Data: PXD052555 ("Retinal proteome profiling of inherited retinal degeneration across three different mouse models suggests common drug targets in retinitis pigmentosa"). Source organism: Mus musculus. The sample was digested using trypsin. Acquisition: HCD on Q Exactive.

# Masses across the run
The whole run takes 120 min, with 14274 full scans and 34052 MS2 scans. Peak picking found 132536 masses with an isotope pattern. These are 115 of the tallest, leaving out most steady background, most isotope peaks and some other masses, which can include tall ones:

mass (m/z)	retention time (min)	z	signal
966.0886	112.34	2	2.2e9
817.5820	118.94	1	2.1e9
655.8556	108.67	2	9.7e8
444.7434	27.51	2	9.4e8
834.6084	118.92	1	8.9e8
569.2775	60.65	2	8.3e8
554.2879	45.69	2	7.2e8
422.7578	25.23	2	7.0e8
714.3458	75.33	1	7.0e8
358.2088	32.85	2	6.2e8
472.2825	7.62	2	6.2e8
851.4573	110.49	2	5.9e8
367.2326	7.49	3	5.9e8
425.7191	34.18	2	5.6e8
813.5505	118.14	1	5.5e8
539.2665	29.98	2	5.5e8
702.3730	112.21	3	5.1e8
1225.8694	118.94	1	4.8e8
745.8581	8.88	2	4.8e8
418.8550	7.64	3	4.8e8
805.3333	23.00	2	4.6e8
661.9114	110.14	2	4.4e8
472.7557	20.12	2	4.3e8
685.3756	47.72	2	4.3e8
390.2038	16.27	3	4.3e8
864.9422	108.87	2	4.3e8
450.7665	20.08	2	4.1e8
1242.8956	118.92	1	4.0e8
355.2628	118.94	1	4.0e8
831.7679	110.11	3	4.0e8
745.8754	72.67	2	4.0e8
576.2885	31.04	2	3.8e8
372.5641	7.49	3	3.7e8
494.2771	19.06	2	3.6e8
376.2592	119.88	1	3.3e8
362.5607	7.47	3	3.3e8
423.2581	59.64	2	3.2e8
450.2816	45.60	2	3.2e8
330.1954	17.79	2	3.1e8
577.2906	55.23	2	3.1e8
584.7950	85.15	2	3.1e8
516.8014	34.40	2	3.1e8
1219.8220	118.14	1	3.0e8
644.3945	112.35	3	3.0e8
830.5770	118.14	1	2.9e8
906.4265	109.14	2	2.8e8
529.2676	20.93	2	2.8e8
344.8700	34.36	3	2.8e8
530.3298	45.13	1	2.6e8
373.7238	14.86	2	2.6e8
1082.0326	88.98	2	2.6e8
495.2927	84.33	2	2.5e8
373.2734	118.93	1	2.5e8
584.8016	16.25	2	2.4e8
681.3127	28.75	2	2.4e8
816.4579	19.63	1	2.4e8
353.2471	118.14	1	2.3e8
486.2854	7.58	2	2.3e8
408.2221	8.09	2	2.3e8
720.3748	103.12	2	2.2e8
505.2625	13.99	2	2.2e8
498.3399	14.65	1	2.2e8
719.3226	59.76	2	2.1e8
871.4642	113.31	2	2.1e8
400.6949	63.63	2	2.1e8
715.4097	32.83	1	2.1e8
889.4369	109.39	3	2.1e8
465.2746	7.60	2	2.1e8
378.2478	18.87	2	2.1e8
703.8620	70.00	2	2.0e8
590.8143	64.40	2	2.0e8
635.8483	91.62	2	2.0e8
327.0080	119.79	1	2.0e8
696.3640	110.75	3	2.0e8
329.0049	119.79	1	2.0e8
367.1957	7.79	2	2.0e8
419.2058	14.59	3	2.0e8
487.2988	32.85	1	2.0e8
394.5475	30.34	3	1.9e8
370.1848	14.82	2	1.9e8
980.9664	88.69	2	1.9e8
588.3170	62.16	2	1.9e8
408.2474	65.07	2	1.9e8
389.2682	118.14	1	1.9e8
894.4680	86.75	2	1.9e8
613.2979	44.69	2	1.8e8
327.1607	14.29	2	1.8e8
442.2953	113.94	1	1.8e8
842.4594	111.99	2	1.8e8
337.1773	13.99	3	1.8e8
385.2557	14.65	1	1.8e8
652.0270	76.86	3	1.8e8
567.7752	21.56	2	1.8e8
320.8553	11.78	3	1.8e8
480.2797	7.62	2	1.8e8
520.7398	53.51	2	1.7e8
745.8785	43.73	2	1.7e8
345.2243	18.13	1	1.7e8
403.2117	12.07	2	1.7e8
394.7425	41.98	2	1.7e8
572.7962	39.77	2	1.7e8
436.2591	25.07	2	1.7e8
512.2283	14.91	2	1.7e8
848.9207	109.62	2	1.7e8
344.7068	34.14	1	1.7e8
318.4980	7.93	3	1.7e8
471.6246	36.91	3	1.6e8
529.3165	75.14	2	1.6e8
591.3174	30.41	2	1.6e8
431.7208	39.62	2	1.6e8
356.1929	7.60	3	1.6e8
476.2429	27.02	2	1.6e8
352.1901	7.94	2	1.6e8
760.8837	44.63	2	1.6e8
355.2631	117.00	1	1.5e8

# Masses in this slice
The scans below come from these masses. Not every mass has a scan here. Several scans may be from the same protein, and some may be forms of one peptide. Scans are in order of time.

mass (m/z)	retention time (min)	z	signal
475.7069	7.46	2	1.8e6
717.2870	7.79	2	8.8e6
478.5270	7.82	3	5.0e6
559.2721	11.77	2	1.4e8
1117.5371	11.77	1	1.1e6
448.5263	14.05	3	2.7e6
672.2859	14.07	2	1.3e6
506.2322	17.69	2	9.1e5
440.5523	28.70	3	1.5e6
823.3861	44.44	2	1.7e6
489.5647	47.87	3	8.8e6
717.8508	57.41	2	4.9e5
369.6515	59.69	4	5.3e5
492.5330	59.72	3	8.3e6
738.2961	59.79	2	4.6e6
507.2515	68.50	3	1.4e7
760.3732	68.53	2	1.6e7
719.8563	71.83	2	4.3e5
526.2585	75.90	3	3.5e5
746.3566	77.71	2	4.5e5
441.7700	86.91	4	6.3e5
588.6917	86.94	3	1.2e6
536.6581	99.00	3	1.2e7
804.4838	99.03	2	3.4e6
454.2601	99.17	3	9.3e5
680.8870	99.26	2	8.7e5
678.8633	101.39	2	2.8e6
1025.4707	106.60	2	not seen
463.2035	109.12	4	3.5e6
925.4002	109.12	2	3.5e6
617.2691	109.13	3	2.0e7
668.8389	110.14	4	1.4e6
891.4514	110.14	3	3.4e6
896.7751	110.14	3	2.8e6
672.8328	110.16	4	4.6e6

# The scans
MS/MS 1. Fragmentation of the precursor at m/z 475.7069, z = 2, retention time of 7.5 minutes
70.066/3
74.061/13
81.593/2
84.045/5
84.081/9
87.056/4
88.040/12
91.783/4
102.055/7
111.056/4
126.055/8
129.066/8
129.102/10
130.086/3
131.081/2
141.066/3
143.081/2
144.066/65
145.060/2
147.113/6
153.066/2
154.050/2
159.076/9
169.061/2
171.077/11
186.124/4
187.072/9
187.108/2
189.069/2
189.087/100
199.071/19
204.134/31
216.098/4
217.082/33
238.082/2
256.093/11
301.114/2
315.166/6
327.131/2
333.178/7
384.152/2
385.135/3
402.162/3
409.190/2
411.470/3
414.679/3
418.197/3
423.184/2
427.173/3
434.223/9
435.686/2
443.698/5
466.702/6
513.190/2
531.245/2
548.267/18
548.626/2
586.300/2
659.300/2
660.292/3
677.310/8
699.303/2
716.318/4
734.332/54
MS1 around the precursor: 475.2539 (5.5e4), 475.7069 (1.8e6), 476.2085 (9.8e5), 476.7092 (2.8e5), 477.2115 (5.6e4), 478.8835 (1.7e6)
Peptide call: DTGENTEGK [high]
Peak labels:
ion	m/z
imm(T)	74.061
imm(E-H2O)	84.045
imm(K-NH3)	84.081
imm(N)	87.056
a1	88.040
imm(E)	102.055
y1-H2O	129.102
y1-NH3	130.086
internal TG-CO	131.081
internal TG-H2O	141.066
y1	147.113
internal TG	159.076
internal GE-H2O	169.061
y2-H2O	186.124
internal GE	187.072
y2-NH3	187.108
a2	189.087
b2-H2O	199.071
y2	204.134
internal NT	216.098
b2	217.082
b3-H2O	256.093
internal GEN	301.114
y3-H2O	315.166
y3	333.178
b4-H2O	385.135
internal TGEN	402.162
y8-H2O++	409.190
y8++	418.197
y4	434.223
prec-H2O++	466.702
y5-NH3	531.245
y5	548.267
y6-H2O	659.300
y6	677.310
y7-H2O	716.318
y7	734.332

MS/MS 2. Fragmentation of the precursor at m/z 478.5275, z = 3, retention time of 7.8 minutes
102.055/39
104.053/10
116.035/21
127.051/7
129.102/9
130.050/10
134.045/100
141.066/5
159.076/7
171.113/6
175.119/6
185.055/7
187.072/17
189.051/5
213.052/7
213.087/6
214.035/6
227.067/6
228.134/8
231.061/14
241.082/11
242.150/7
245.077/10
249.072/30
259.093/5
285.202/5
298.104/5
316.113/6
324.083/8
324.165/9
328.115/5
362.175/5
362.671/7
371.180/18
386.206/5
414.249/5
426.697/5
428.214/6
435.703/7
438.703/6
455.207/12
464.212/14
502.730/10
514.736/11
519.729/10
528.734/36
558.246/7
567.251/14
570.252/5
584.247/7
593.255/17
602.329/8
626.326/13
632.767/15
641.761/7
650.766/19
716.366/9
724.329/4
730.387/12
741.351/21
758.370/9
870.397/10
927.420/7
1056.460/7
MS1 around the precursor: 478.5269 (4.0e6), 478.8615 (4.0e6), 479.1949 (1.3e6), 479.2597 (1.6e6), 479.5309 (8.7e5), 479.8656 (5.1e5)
Peptide call: KREPDDEGEEDD [high]
Peak labels:
ion	m/z
imm(E)	102.055
y1-H2O	116.035
y1	134.045
internal EG-CO	159.076
internal EG	187.072
internal PD	213.087
internal DE-H2O	227.067
y2-H2O	231.061
internal EE-H2O	241.082
internal DE	245.077
y2	249.072
internal EE	259.093
b2	285.202
internal EGE-H2O	298.104
internal EGE	316.113
internal PDD	328.115
b6-H2O++	362.175
b6-NH3++	362.671
b6++	371.180
b3	414.249
b7-H2O++	426.697
b7++	435.703
b8-H2O++	455.207
b8++	464.212
b9-H2O++	519.729
b9++	528.734
b10-H2O++	584.247
b10++	593.255
b5	626.326
b11-H2O++	641.761
b11++	650.766
b6-NH3	724.329
b6	741.351
b7	870.397
b8	927.420
b9	1056.460

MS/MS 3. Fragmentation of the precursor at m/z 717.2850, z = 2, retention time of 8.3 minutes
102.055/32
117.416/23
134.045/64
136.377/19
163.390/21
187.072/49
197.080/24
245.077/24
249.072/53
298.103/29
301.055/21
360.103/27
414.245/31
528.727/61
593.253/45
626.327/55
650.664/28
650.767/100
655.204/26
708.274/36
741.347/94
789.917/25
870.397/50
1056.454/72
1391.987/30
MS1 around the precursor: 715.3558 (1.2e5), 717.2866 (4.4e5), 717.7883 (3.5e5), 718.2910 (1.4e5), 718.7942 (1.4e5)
Same neutral mass as scan 2, in a different charge state and at about the same time. Recurring here: that scan's b6, b7, b9, b9++, b10++, b11++, y1 and y2.
Peptide call: KREPDDEGEEDD [high]
Peak labels:
ion	m/z
imm(E)	102.055
y1	134.045
internal EG	187.072
internal DE	245.077
y2	249.072
y3-H2O	360.103
b3	414.245
b9++	528.727
b10++	593.253
b5	626.327
b11++	650.767
prec-H2O++	708.274
b6	741.347
b7	870.397
b9	1056.454

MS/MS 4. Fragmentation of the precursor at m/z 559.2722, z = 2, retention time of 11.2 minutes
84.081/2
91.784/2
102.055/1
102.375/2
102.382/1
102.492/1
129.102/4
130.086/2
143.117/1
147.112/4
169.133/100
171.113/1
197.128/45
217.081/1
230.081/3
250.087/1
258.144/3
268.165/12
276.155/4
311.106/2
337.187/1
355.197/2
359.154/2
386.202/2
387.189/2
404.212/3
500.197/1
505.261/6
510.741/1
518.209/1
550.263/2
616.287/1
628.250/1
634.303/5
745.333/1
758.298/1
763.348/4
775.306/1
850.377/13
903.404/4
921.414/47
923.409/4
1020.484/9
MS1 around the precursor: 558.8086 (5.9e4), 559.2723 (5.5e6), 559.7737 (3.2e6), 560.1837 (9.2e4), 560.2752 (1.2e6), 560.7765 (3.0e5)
Peptide call: PVASEETQEK [high]
Peak labels:
ion	m/z
imm(K-NH3)	84.081
imm(E)	102.055
y1-H2O	129.102
y1-NH3	130.086
internal VA-CO	143.117
y1	147.112
a2	169.133
internal VA	171.113
b2	197.128
internal SE	217.081
y2-H2O	258.144
b3	268.165
y2	276.155
b4-H2O	337.187
b4	355.197
internal ETQ	359.154
y3-H2O	386.202
y3-NH3	387.189
y3	404.212
y4	505.261
y9++	510.741
prec-H2O++	550.263
y5-H2O	616.287
y5	634.303
y6-H2O	745.333
y6	763.348
y7	850.377
y8-H2O	903.404
y8	921.414
y9	1020.484

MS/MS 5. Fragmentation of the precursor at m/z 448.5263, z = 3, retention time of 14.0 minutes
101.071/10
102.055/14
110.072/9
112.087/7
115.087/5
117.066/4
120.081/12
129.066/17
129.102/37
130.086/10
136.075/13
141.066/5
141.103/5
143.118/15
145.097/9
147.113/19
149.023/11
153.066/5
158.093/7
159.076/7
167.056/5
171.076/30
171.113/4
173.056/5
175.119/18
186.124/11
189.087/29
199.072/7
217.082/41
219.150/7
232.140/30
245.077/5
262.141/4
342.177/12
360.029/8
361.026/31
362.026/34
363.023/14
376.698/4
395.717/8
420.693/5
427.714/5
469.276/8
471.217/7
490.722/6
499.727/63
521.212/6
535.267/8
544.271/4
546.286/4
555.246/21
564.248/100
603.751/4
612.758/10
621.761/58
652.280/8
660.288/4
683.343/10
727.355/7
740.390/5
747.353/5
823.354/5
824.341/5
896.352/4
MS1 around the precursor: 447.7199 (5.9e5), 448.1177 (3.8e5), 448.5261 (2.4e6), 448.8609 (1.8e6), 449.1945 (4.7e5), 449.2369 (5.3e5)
Peptide call: TDEGTYRC[+57.0215]EGR [high]
Peak labels:
ion	m/z
imm(E)	102.055
imm(R-NH3)	112.087
imm(Y)	136.075
internal GT-H2O	141.066
y1-NH3	158.093
internal GT	159.076
y1	175.119
a2	189.087
b2-H2O	199.072
b2	217.082
y2	232.140
internal DE	245.077
y6++	420.693
y7++	471.217
y8-H2O++	490.722
y8++	499.727
y4	521.212
y9-H2O++	555.246
y9++	564.248
y10-H2O++	612.758
y10++	621.761
y5-NH3	660.288
b7	823.354

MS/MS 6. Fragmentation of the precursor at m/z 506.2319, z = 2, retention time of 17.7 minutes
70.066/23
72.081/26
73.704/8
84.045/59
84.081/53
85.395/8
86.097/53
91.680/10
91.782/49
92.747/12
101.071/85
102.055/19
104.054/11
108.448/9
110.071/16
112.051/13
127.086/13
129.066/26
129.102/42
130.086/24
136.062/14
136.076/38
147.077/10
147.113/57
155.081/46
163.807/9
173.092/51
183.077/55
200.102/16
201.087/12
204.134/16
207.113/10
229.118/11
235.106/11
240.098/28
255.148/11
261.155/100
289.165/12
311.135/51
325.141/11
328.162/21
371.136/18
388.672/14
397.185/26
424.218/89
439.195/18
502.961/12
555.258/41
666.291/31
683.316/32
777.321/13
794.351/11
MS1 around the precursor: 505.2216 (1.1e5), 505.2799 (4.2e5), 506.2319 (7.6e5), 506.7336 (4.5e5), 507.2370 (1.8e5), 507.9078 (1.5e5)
Peptide call: EAQQMYGGK [high]
Peak labels:
ion	m/z
imm(E-H2O)	84.045
imm(K-NH3)	84.081
imm(Q)	101.071
a1	102.055
imm(M)	104.054
y1-H2O	129.102
y1-NH3	130.086
imm(Y)	136.076
y1	147.113
a2	173.092
b2-H2O	183.077
internal AQ	200.102
b2	201.087
y2	204.134
y3	261.155
b3-H2O	311.135
internal AQQ	328.162
y4	424.218
b4-H2O	439.195
y5	555.258
y6-NH3	666.291
y6	683.316
y7-NH3	794.351

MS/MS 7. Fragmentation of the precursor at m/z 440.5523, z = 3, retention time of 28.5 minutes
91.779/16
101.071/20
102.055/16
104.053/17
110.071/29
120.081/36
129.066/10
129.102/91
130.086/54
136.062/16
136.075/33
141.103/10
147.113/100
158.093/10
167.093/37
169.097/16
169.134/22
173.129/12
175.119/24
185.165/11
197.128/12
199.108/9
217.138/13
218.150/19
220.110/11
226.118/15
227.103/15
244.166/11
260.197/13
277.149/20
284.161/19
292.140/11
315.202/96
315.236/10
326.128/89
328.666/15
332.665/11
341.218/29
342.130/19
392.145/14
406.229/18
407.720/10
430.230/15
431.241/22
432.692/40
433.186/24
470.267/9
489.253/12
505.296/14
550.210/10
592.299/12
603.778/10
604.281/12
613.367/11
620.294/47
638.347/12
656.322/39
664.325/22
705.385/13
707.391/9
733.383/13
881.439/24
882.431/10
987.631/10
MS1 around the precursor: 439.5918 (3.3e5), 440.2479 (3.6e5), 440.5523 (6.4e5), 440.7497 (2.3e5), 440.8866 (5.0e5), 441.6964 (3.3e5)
Peptide call: LMH[+57.0215]PQPEDPAK [low]; or [+57.0215]-LMHPQPEDPAK [very low]
Localization is not certain.
Peak labels, taking the likeliest candidate:
ion	m/z
imm(Q)	101.071
imm(E)	102.055
imm(M)	104.053
imm(H)	110.071
y1-H2O	129.102
y1-NH3	130.086
y1	147.113
a2	217.138
y2	218.150
b3++	220.110
y3	315.202
y6++	328.666
b5++	332.665
internal PED	342.130
y4	430.230
y10++	603.778
y10++ iso1	604.281
y6	656.322
b5	664.325
y8	881.439

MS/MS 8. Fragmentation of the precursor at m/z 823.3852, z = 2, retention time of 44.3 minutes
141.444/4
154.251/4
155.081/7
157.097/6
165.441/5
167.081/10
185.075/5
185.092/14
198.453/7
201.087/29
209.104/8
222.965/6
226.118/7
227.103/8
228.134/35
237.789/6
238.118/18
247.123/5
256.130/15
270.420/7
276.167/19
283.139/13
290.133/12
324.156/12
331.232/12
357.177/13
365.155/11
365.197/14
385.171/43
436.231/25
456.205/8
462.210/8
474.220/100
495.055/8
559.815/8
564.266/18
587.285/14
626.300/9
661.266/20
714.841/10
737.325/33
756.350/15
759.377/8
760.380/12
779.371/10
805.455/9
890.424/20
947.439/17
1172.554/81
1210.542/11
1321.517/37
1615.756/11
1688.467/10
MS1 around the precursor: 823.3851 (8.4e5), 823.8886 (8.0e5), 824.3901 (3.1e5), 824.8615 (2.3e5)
Peptide call: VQHAPPEMGPQPSAEA [high]
Peak labels:
ion	m/z
internal GP	155.081
internal PS-CO	157.097
internal PS-H2O	167.081
internal PS	185.092
y2-H2O	201.087
internal HA	209.104
internal PQ	226.118
internal PE	227.103
b2	228.134
internal PSA-H2O	238.118
internal PSA	256.130
internal GPQ	283.139
y3	290.133
internal PPE	324.156
b3	365.197
internal PSAE	385.171
b4	436.231
y5-H2O	456.205
y5	474.220
b12-H2O++	626.300
y8	756.350
b7	759.377
b8	890.424
b9	947.439
b11	1172.554
y12	1210.542

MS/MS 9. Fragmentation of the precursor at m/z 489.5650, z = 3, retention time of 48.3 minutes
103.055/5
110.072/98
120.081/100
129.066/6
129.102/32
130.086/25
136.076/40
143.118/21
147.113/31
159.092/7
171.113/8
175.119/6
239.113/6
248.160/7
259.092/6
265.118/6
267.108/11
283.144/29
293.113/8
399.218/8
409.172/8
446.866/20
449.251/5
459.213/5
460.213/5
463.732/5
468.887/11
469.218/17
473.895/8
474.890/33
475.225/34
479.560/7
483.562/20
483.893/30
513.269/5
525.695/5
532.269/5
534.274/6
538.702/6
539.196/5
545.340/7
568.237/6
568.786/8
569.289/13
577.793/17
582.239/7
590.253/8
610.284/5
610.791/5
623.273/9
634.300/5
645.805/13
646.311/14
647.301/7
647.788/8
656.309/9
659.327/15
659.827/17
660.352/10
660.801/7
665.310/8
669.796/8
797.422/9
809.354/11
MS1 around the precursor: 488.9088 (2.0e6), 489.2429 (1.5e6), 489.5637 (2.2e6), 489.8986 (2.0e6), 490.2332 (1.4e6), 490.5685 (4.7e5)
Peptide call: unassigned

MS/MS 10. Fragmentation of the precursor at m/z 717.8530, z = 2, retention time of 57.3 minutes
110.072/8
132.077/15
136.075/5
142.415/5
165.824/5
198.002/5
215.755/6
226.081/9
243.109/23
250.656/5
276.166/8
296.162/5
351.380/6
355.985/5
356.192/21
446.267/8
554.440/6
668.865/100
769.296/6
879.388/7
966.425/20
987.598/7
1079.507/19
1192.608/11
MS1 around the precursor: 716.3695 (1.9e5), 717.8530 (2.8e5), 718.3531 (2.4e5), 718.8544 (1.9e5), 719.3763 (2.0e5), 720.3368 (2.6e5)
Peptide call: NQLLSC[+57.0215]SADGTIR [fairly high]
Peak labels:
ion	m/z
b2-NH3	226.081
b2	243.109
b3	356.192
y4	446.267
y8	879.388
y9	966.425
y10	1079.507
y11	1192.608

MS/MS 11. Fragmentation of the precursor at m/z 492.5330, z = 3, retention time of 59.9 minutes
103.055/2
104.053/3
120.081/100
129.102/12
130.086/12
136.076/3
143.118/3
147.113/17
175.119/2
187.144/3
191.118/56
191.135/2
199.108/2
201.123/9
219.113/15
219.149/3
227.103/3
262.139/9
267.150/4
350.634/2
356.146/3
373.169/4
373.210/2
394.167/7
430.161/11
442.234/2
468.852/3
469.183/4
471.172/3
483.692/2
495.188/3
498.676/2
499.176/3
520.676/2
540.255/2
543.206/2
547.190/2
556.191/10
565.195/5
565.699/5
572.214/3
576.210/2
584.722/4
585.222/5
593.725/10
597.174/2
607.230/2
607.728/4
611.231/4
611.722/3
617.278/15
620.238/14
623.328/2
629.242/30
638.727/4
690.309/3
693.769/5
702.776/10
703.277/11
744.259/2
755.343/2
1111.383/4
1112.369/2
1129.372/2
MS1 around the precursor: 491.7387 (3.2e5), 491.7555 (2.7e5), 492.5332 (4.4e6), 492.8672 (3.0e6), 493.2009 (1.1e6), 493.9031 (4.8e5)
Peptide call: AFASDITDPEEDK with a calcium ion in place of two protons (+37.947 Da) (unlocalised) [fairly high]
Peak labels:
ion	m/z
imm(F)	120.081
y1-H2O	129.102
y1-NH3	130.086
y1	147.113
a2	191.118
internal PE-CO	199.108
b2	219.113
internal PE	227.103
y2	262.139
internal PEE	356.146
y3-H2O	373.169
y12+++	468.852
y12+++ iso1	469.183
internal PEED	471.172
y8-H2O++	483.692
y10-H2O++	584.722
y10-H2O++ iso1	585.222
y10++	593.725
y5	617.278
y11-H2O++	620.238
y11++	629.242
y12-H2O++	693.769
y12++	702.776
y12++ iso1	703.277

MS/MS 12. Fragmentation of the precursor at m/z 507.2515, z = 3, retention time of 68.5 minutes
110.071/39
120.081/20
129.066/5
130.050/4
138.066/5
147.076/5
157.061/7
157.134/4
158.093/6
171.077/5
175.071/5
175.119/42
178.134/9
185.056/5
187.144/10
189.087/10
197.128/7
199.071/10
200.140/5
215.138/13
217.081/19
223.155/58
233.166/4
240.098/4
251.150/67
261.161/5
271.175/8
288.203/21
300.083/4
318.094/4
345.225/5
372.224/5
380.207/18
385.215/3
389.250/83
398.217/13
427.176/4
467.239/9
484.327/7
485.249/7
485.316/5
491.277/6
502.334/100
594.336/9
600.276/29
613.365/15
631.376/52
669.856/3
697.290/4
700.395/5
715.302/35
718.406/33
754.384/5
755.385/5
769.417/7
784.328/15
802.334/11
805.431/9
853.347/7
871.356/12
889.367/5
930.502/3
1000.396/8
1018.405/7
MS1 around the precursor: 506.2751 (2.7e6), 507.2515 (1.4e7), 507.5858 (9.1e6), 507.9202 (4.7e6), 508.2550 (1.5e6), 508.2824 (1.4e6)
Peptide call: HIFSDDSSELTIR [high]
Peak labels:
ion	m/z
imm(H)	110.071
imm(F)	120.081
internal SS-CO	147.076
internal SS-H2O	157.061
y1-NH3	158.093
internal SS	175.071
y1	175.119
internal LT-CO	187.144
internal SE-CO	189.087
internal LT-H2O	197.128
internal SE-H2O	199.071
internal LT	215.138
internal SE	217.081
a2	223.155
internal IF-CO	233.166
b2	251.150
internal IF	261.161
y2-NH3	271.175
y2	288.203
internal SDD-H2O	300.083
internal SDD	318.094
y3-NH3	372.224
b3-H2O	380.207
y3	389.250
b3	398.217
b4-H2O	467.239
y4-H2O	484.327
b4	485.249
y4	502.334
b5	600.276
y5-H2O	613.365
y5	631.376
b6-H2O	697.290
y6-H2O	700.395
b6	715.302
y6	718.406
b7-H2O	784.328
b7	802.334
b8-H2O	871.356
b8	889.367
b9-H2O	1000.396
b9	1018.405

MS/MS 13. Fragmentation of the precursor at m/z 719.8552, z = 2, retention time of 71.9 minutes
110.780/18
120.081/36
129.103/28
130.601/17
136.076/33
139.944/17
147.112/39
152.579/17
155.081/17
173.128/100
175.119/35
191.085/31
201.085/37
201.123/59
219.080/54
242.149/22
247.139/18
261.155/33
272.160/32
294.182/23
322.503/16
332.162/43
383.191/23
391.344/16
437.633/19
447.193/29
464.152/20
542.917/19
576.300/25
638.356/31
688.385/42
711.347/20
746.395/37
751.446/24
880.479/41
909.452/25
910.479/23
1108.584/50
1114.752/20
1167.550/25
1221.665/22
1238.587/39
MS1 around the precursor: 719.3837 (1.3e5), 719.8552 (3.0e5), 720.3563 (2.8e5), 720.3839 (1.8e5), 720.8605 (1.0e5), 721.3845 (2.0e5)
Peptide call: SLAEEYGLDTVNK [high]
Peak labels:
ion	m/z
y1-H2O	129.103
imm(Y)	136.076
y1	147.112
a2	173.128
b2	201.123
y2	261.155
b3	272.160
b4-H2O	383.191
y5	576.300
prec-NH3++	711.347
y7	746.395
y10	1167.550
y11	1238.587

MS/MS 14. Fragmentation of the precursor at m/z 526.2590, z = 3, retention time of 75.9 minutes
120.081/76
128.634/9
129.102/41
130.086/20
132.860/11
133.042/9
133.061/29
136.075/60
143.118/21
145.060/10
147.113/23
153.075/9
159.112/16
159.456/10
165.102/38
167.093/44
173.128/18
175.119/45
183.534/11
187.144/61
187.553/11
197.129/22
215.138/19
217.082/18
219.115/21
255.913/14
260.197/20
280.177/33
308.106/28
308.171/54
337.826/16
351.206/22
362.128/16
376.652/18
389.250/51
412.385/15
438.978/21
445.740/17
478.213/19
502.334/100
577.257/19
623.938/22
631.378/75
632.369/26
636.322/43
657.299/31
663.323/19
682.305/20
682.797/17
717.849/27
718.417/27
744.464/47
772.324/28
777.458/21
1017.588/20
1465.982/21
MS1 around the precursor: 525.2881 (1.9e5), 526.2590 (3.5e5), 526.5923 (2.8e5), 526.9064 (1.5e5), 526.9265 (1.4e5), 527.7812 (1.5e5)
Peptide call: H[+57.0215]IFSDDSSELTIR [low]; or [+57.0215]-HIFSDDSSELTIR [very low]
Localization is not certain.
Peak labels, taking the likeliest candidate:
ion	m/z
imm(F)	120.081
a1	167.093
y1	175.119
b3-H2O++	219.115
a2	280.177
b2	308.171
y3	389.250
y4	502.334
y5	631.378
b5	657.299
b6	772.324

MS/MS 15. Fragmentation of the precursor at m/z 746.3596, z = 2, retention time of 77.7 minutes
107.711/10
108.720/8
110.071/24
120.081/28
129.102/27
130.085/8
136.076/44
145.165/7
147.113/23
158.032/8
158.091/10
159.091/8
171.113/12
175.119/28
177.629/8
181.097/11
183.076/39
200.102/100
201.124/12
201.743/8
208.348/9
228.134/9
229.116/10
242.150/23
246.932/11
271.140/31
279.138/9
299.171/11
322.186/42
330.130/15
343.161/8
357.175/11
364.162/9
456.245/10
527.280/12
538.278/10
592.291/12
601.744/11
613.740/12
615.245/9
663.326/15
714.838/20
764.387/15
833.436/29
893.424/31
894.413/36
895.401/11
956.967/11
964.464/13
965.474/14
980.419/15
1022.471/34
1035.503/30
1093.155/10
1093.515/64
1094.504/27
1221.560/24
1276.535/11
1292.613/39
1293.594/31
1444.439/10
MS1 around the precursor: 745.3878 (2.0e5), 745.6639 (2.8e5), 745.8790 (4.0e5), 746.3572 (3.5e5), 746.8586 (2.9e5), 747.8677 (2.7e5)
Peptide call: AQAQAEEAEELFR [high]
Peak labels:
ion	m/z
imm(F)	120.081
y1-NH3	158.091
y1	175.119
b2-NH3	183.076
b2	200.102
b3	271.140
y2	322.186
internal AEE	330.130
y6	764.387
y7	893.424
y8	1022.471
y9	1093.515
y10	1221.560
y11	1292.613
Probable co-eluting peptide: ADIGVAMGIAGSDVSK [z=2] - y1 147.113, b4 357.175, b5 456.245, b6 527.280, y6 592.291, y7 663.326, y9 833.436

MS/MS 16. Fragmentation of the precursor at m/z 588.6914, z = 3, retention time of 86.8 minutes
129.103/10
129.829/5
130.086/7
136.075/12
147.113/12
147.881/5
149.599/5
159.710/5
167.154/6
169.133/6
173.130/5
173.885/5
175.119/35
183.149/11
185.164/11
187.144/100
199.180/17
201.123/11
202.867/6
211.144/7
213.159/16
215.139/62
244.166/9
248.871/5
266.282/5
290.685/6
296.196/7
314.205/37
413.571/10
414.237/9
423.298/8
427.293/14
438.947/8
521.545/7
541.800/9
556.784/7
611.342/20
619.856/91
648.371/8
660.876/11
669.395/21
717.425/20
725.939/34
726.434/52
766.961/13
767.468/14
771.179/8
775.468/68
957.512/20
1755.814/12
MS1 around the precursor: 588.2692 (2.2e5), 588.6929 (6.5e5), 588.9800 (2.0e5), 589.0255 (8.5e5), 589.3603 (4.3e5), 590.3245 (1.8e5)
Peptide call: TLVLVPLLANNRERR [fairly high]
Peak labels:
ion	m/z
y1	175.119
internal PL-CO	183.149
internal LV-CO	185.164
a2	187.144
internal PL	211.144
internal LV	213.159
b2	215.139
b3-H2O	296.196
b3	314.205
internal LVPL	423.298
b4	427.293
y10-NH3++	611.342
y10++	619.856
y11-NH3++	660.876
y11++	669.395
b13++	717.425
y12++	725.939
y12++ iso1	726.434
y13-NH3++	766.961
y13-NH3++ iso1	767.468
y13++	775.468

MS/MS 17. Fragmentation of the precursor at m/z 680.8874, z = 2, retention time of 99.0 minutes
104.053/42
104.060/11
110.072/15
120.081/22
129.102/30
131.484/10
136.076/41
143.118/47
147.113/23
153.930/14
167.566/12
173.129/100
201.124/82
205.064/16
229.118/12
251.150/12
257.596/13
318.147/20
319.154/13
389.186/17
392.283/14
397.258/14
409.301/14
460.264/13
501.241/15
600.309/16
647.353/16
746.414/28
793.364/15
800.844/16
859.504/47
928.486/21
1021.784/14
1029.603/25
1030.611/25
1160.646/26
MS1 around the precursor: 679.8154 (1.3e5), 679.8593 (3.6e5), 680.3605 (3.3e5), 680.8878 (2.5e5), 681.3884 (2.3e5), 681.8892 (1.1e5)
Peptide call: TVMGILVSYHIK [high]
Peak labels:
ion	m/z
imm(M)	104.053
imm(H)	110.072
y1-H2O	129.102
imm(Y)	136.076
y1	147.113
a2	173.129
b2	201.124
internal HI	251.150
b4	389.186
y3	397.258
y5	647.353
y6	746.414
y7	859.504
y9	1029.603
y9 iso1	1030.611
y10	1160.646

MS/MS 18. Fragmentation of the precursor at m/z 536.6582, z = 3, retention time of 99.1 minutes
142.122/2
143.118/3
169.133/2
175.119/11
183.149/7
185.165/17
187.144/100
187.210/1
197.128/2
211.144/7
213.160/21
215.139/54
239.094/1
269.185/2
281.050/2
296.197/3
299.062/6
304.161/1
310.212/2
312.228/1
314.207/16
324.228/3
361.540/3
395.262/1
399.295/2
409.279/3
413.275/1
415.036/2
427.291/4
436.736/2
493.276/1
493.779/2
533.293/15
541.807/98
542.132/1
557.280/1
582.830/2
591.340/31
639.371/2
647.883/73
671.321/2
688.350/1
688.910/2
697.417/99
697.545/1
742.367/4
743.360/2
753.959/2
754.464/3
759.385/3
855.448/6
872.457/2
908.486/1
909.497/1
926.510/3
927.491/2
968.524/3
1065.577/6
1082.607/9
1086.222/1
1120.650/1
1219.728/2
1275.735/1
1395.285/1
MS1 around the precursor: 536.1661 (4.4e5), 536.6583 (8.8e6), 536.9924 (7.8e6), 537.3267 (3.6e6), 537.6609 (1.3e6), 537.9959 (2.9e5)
Against scan 16, this peptide measures about 156.10 Da lighter. Recurring here: that scan's b2, b3, b4 and y1. Moved by the same mass, divided by the ion's charge: that scan's y10++ to 541.807 (y9++ here), y11++ to 591.340 (y10++ here), y12++ to 647.883 (y11++ here), y13++ to 697.417 (y12++ here).
Peptide call: TLVLVPLLANNRER [high]
Peak labels:
ion	m/z
y1	175.119
internal PL-CO	183.149
internal LV-CO	185.165
a2	187.144
b2-H2O	197.128
internal PL	211.144
internal LV	213.160
b2	215.139
b3-H2O	296.197
y2	304.161
internal LVP	310.212
internal VLV	312.228
b3	314.207
internal PLL	324.228
internal PLLA	395.262
a4	399.295
b4-H2O	409.279
b4	427.291
y7++	436.736
y8++	493.276
y9-NH3++	533.293
y9++	541.807
y4-NH3	557.280
y10-NH3++	582.830
y10++	591.340
y11-NH3++	639.371
y11++	647.883
y5-NH3	671.321
y5	688.350
y12-NH3++	688.910
y12++	697.417
y13++	753.959
y13++ iso1	754.464
y6	759.385
y7-NH3	855.448
y8-NH3	968.524
y9-NH3	1065.577
y9	1082.607

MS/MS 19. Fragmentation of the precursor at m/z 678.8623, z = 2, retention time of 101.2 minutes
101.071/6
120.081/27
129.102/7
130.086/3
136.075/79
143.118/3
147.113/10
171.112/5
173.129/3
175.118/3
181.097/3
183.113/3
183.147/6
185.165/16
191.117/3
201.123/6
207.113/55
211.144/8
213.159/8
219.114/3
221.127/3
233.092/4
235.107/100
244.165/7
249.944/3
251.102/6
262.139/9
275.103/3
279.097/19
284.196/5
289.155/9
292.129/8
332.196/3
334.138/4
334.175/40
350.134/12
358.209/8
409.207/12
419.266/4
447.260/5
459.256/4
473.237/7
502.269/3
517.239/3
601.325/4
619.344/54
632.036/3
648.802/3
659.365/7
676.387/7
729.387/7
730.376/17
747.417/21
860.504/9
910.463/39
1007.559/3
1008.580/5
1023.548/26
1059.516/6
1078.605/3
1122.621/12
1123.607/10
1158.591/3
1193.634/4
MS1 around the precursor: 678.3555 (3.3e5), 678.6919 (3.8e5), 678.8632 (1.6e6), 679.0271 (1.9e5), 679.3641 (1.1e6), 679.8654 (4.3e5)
Peptide call: YAVLYQPLFDK [high]
Peak labels:
ion	m/z
imm(Q)	101.071
imm(F)	120.081
y1-H2O	129.102
y1-NH3	130.086
imm(Y)	136.075
internal AV-CO	143.118
y1	147.113
internal AV	171.112
internal PL-CO	183.147
internal VL-CO	185.165
a2	207.113
internal PL	211.144
internal VL	213.159
b2	235.107
y2	262.139
internal AVL	284.196
internal YQ	292.129
b3	334.175
internal PLF	358.209
y3	409.207
a4	419.266
b4	447.260
internal PLFD	473.237
y5	619.344
y6-H2O	729.387
y6-NH3	730.376
y7	910.463
y8	1023.548
y9	1122.621

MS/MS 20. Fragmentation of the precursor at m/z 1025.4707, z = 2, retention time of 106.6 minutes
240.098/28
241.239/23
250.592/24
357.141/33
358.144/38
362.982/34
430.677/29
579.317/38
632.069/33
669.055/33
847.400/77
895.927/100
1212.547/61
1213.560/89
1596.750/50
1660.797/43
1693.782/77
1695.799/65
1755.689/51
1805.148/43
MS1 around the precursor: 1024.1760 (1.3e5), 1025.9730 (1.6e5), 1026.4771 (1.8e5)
Peptide call: DSGPPPSTVSEAEFEEIMK [low]
Peak labels:
ion	m/z
b4	357.141
internal PPPSTV	579.317
y15++	847.400
y16++	895.927
y10	1212.547
y10 iso1	1213.560
y14	1596.750
y15	1693.782

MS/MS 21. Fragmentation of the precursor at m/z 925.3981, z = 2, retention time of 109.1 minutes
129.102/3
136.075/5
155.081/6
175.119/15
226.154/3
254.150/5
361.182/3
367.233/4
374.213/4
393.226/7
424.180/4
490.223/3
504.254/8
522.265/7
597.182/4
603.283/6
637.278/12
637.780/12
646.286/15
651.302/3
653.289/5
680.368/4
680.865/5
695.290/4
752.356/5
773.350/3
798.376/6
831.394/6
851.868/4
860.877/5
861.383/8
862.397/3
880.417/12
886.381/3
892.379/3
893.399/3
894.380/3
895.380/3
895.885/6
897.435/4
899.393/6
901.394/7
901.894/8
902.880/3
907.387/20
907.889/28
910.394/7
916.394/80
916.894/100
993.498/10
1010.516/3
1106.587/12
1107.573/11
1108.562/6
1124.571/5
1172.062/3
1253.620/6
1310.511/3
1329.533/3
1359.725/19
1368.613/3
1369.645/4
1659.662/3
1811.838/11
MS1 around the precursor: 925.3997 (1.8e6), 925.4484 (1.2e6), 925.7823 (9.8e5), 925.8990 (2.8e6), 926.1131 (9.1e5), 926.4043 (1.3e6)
Peptide call: ESVQDENLVFEEFAR plus a calcium ion in place of two protons (+37.947 Da), site not determined [fairly high]
Peak labels:
ion	m/z
y1	175.119
y3	393.226
y4-H2O	504.254
y4	522.265
b5	597.182
y5	651.302
y11-NH3++	695.290
y6	798.376
y14-H2O++	851.868
y14++	860.877
y14++ iso1	861.383
y7-NH3	880.417
y7	897.435
prec-H2O++	916.394
prec-NH3++	916.894
y8-NH3	993.498
y8	1010.516
y9	1124.571
y10	1253.620
b11-H2O	1310.511

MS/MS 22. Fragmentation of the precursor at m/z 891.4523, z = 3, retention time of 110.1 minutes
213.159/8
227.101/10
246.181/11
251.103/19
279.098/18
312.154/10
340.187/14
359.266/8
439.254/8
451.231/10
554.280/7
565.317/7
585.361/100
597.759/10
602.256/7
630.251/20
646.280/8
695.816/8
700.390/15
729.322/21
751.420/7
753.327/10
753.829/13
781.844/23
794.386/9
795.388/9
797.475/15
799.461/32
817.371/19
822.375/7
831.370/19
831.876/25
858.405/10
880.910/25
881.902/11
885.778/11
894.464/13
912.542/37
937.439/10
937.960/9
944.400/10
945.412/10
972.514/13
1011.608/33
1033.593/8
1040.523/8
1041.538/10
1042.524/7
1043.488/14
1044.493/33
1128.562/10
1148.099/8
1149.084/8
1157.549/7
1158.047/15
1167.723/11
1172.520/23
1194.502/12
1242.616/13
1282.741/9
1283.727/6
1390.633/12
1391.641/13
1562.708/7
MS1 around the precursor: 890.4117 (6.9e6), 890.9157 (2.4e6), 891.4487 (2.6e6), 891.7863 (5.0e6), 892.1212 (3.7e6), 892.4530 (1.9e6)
Peptide call: DYVDHVSQVEPVDGVVLVDPELVK plus a sodium ion in place of a proton (+21.982 Da), site not determined [fairly high]
Peak labels:
ion	m/z
internal VL	213.159
internal PE	227.101
y2	246.181
a2	251.103
b2	279.098
internal PVD	312.154
internal PEL	340.187
y3	359.266
internal PELV	439.254
internal VDHV	451.231
y5	585.361
b10++	597.759
a5	602.256
b5	630.251
b11++	646.280
b12++	695.816
y6	700.390
b6	729.322
b13++	753.327
b13++ iso1	753.829
b14++	781.844
y7	799.461
b15-H2O++	822.375
b15++	831.370
b15++ iso1	831.876
b16++	880.910
prec-NH3+++	885.778
y8	912.542
b17++	937.439
b8	944.400
y18++	972.514
y9	1011.608
b9	1043.488
b19++	1044.493
y21++	1148.099
b21++	1157.549
b21++ iso1	1158.047
b10	1194.502
y12	1282.741
b12	1390.633
b12 iso1	1391.641

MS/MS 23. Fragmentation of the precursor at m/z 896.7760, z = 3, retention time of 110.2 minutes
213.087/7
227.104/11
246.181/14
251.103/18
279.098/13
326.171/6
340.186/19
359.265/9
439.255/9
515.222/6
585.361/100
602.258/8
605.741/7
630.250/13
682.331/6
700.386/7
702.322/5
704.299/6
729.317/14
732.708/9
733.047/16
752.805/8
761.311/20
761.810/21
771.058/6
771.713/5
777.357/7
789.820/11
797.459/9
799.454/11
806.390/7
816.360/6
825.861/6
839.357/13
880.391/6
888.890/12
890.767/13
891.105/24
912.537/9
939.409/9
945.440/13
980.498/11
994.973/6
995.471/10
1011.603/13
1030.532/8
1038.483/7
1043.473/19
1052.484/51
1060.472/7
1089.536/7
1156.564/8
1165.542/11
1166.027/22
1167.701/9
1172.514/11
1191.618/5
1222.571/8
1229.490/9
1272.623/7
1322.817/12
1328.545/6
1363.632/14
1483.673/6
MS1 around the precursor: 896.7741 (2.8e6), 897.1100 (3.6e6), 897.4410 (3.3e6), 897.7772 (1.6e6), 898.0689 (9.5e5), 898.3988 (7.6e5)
Relative to scan 22, this peptide measures about 15.97 Da heavier. Recurring here: scan 22's b9, y2, y3, y5, y6, y7, y8 and y9. Shifted by that mass, divided by the ion's charge: scan 22's b10++ to 605.741, b13++ to 761.311, b14++ to 789.820, b15++ to 839.357, b16++ to 888.890.
Peptide call: DYVDHVSQVEPVDGVVLVDPELVK, carrying a potassium ion in place of a proton (+37.956 Da) at an undetermined site [fairly high]
Peak labels:
ion	m/z
internal DP	213.087
internal PE	227.104
y2	246.181
a2	251.103
b2	279.098
internal PEL	340.186
y3	359.265
internal PELV	439.255
internal YVDH	515.222
y5	585.361
a5	602.258
b10++	605.741
b5	630.250
y6	700.386
b6	729.317
b13-NH3++	752.805
b13++	761.311
b13++ iso1	761.810
y21+++	771.058
b14++	789.820
y7	799.454
b7	816.360
b15++	839.357
b16-NH3++	880.391
b16++	888.890
prec-H2O+++	890.767
prec-NH3+++	891.105
y8	912.537
b17++	945.440
y18++	980.498
b18++	994.973
b18++ iso1	995.471
y9	1011.603
b9	1043.473
b19++	1052.484
b21++	1165.542
y11	1167.701

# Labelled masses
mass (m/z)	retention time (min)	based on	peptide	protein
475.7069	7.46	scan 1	DTGENTEGK	Sag
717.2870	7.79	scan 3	KREPDDEGEEDD	Anp32a
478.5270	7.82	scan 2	KREPDDEGEEDD	Anp32a
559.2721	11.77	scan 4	PVASEETQEK	Sag
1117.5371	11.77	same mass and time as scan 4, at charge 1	PVASEETQEK	Sag
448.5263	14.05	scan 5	TDEGTYRC[+57.0215]EGR	Ncam1
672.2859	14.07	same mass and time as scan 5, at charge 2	TDEGTYRC[+57.0215]EGR	Ncam1
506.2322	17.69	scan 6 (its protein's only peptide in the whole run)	EAQQMYGGK	Ptges2 (rests on one peptide)
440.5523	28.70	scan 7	LMH[+57.0215]PQPEDPAK (uncertain)	Sag, if the peptide is right
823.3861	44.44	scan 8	VQHAPPEMGPQPSAEA	Sag
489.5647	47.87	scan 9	unlabelled	-
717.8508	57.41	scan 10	NQLLSC[+57.0215]SADGTIR	Strn3
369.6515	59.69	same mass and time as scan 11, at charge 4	AFASDITDPEEDK with a calcium ion in place of two protons (+37.947 Da); the site is not settled	Sag
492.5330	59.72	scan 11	AFASDITDPEEDK and a calcium ion in place of two protons (+37.947 Da), position not fixed by the fragments	Sag
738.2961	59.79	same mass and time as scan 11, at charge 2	AFASDITDPEEDK with a calcium ion in place of two protons (+37.947 Da) (unlocalised)	Sag
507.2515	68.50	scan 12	HIFSDDSSELTIR	Ncam1
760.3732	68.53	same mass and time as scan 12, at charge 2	HIFSDDSSELTIR	Ncam1
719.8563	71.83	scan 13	SLAEEYGLDTVNK	Nae1
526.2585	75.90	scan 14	H[+57.0215]IFSDDSSELTIR (only a guess)	Ncam1, if the peptide is right
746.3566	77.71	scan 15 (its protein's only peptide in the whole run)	AQAQAEEAEELFR	Kcnv2 (rests on one peptide)
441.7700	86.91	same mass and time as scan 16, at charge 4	TLVLVPLLANNRERR	Sag
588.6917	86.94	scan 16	TLVLVPLLANNRERR	Sag
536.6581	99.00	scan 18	TLVLVPLLANNRER	Sag
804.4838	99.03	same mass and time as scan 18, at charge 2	TLVLVPLLANNRER	Sag
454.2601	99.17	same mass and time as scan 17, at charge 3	TVMGILVSYHIK	Sag
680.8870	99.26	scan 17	TVMGILVSYHIK	Sag
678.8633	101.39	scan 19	YAVLYQPLFDK	Nap1l1
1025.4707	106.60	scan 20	DSGPPPSTVSEAEFEEIMK (uncertain)	Cpsf7, if the peptide is right
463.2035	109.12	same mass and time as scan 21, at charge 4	ESVQDENLVFEEFAR and a calcium ion in place of two protons (+37.947 Da), position not fixed by the fragments	Sag
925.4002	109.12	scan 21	ESVQDENLVFEEFAR plus a calcium ion in place of two protons (+37.947 Da), site not determined	Sag
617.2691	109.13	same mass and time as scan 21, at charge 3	ESVQDENLVFEEFAR with a calcium ion in place of two protons (+37.947 Da); the site is not settled	Sag
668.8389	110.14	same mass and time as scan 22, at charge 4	DYVDHVSQVEPVDGVVLVDPELVK, carrying a sodium ion in place of a proton (+21.982 Da) at an undetermined site	Sag
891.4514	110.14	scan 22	DYVDHVSQVEPVDGVVLVDPELVK with a sodium ion in place of a proton (+21.982 Da) (unlocalised)	Sag
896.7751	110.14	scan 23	DYVDHVSQVEPVDGVVLVDPELVK and a potassium ion in place of a proton (+37.956 Da), position not fixed by the fragments	Sag
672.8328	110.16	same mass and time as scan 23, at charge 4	DYVDHVSQVEPVDGVVLVDPELVK and a potassium ion in place of a proton (+37.956 Da), position not fixed by the fragments	Sag

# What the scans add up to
- Scans 1, 4, 8, 11, 16, 17, 18, 21, 22 and 23: 9 peptides of S-arrestin (Sag, P20443). These scans cover residues 31-54, 152-164, 178-193, 259-268, 278-292, 320-331, 367-381 and 386-394 of its 403 residues. Scan 7 may belong here too.
- Scans 5 and 12: 2 peptides of Neural cell adhesion molecule 1 (Ncam1, P13595). These scans cover residues 182-192 and 264-276 of its 1115 residues. Scan 14 may belong here too.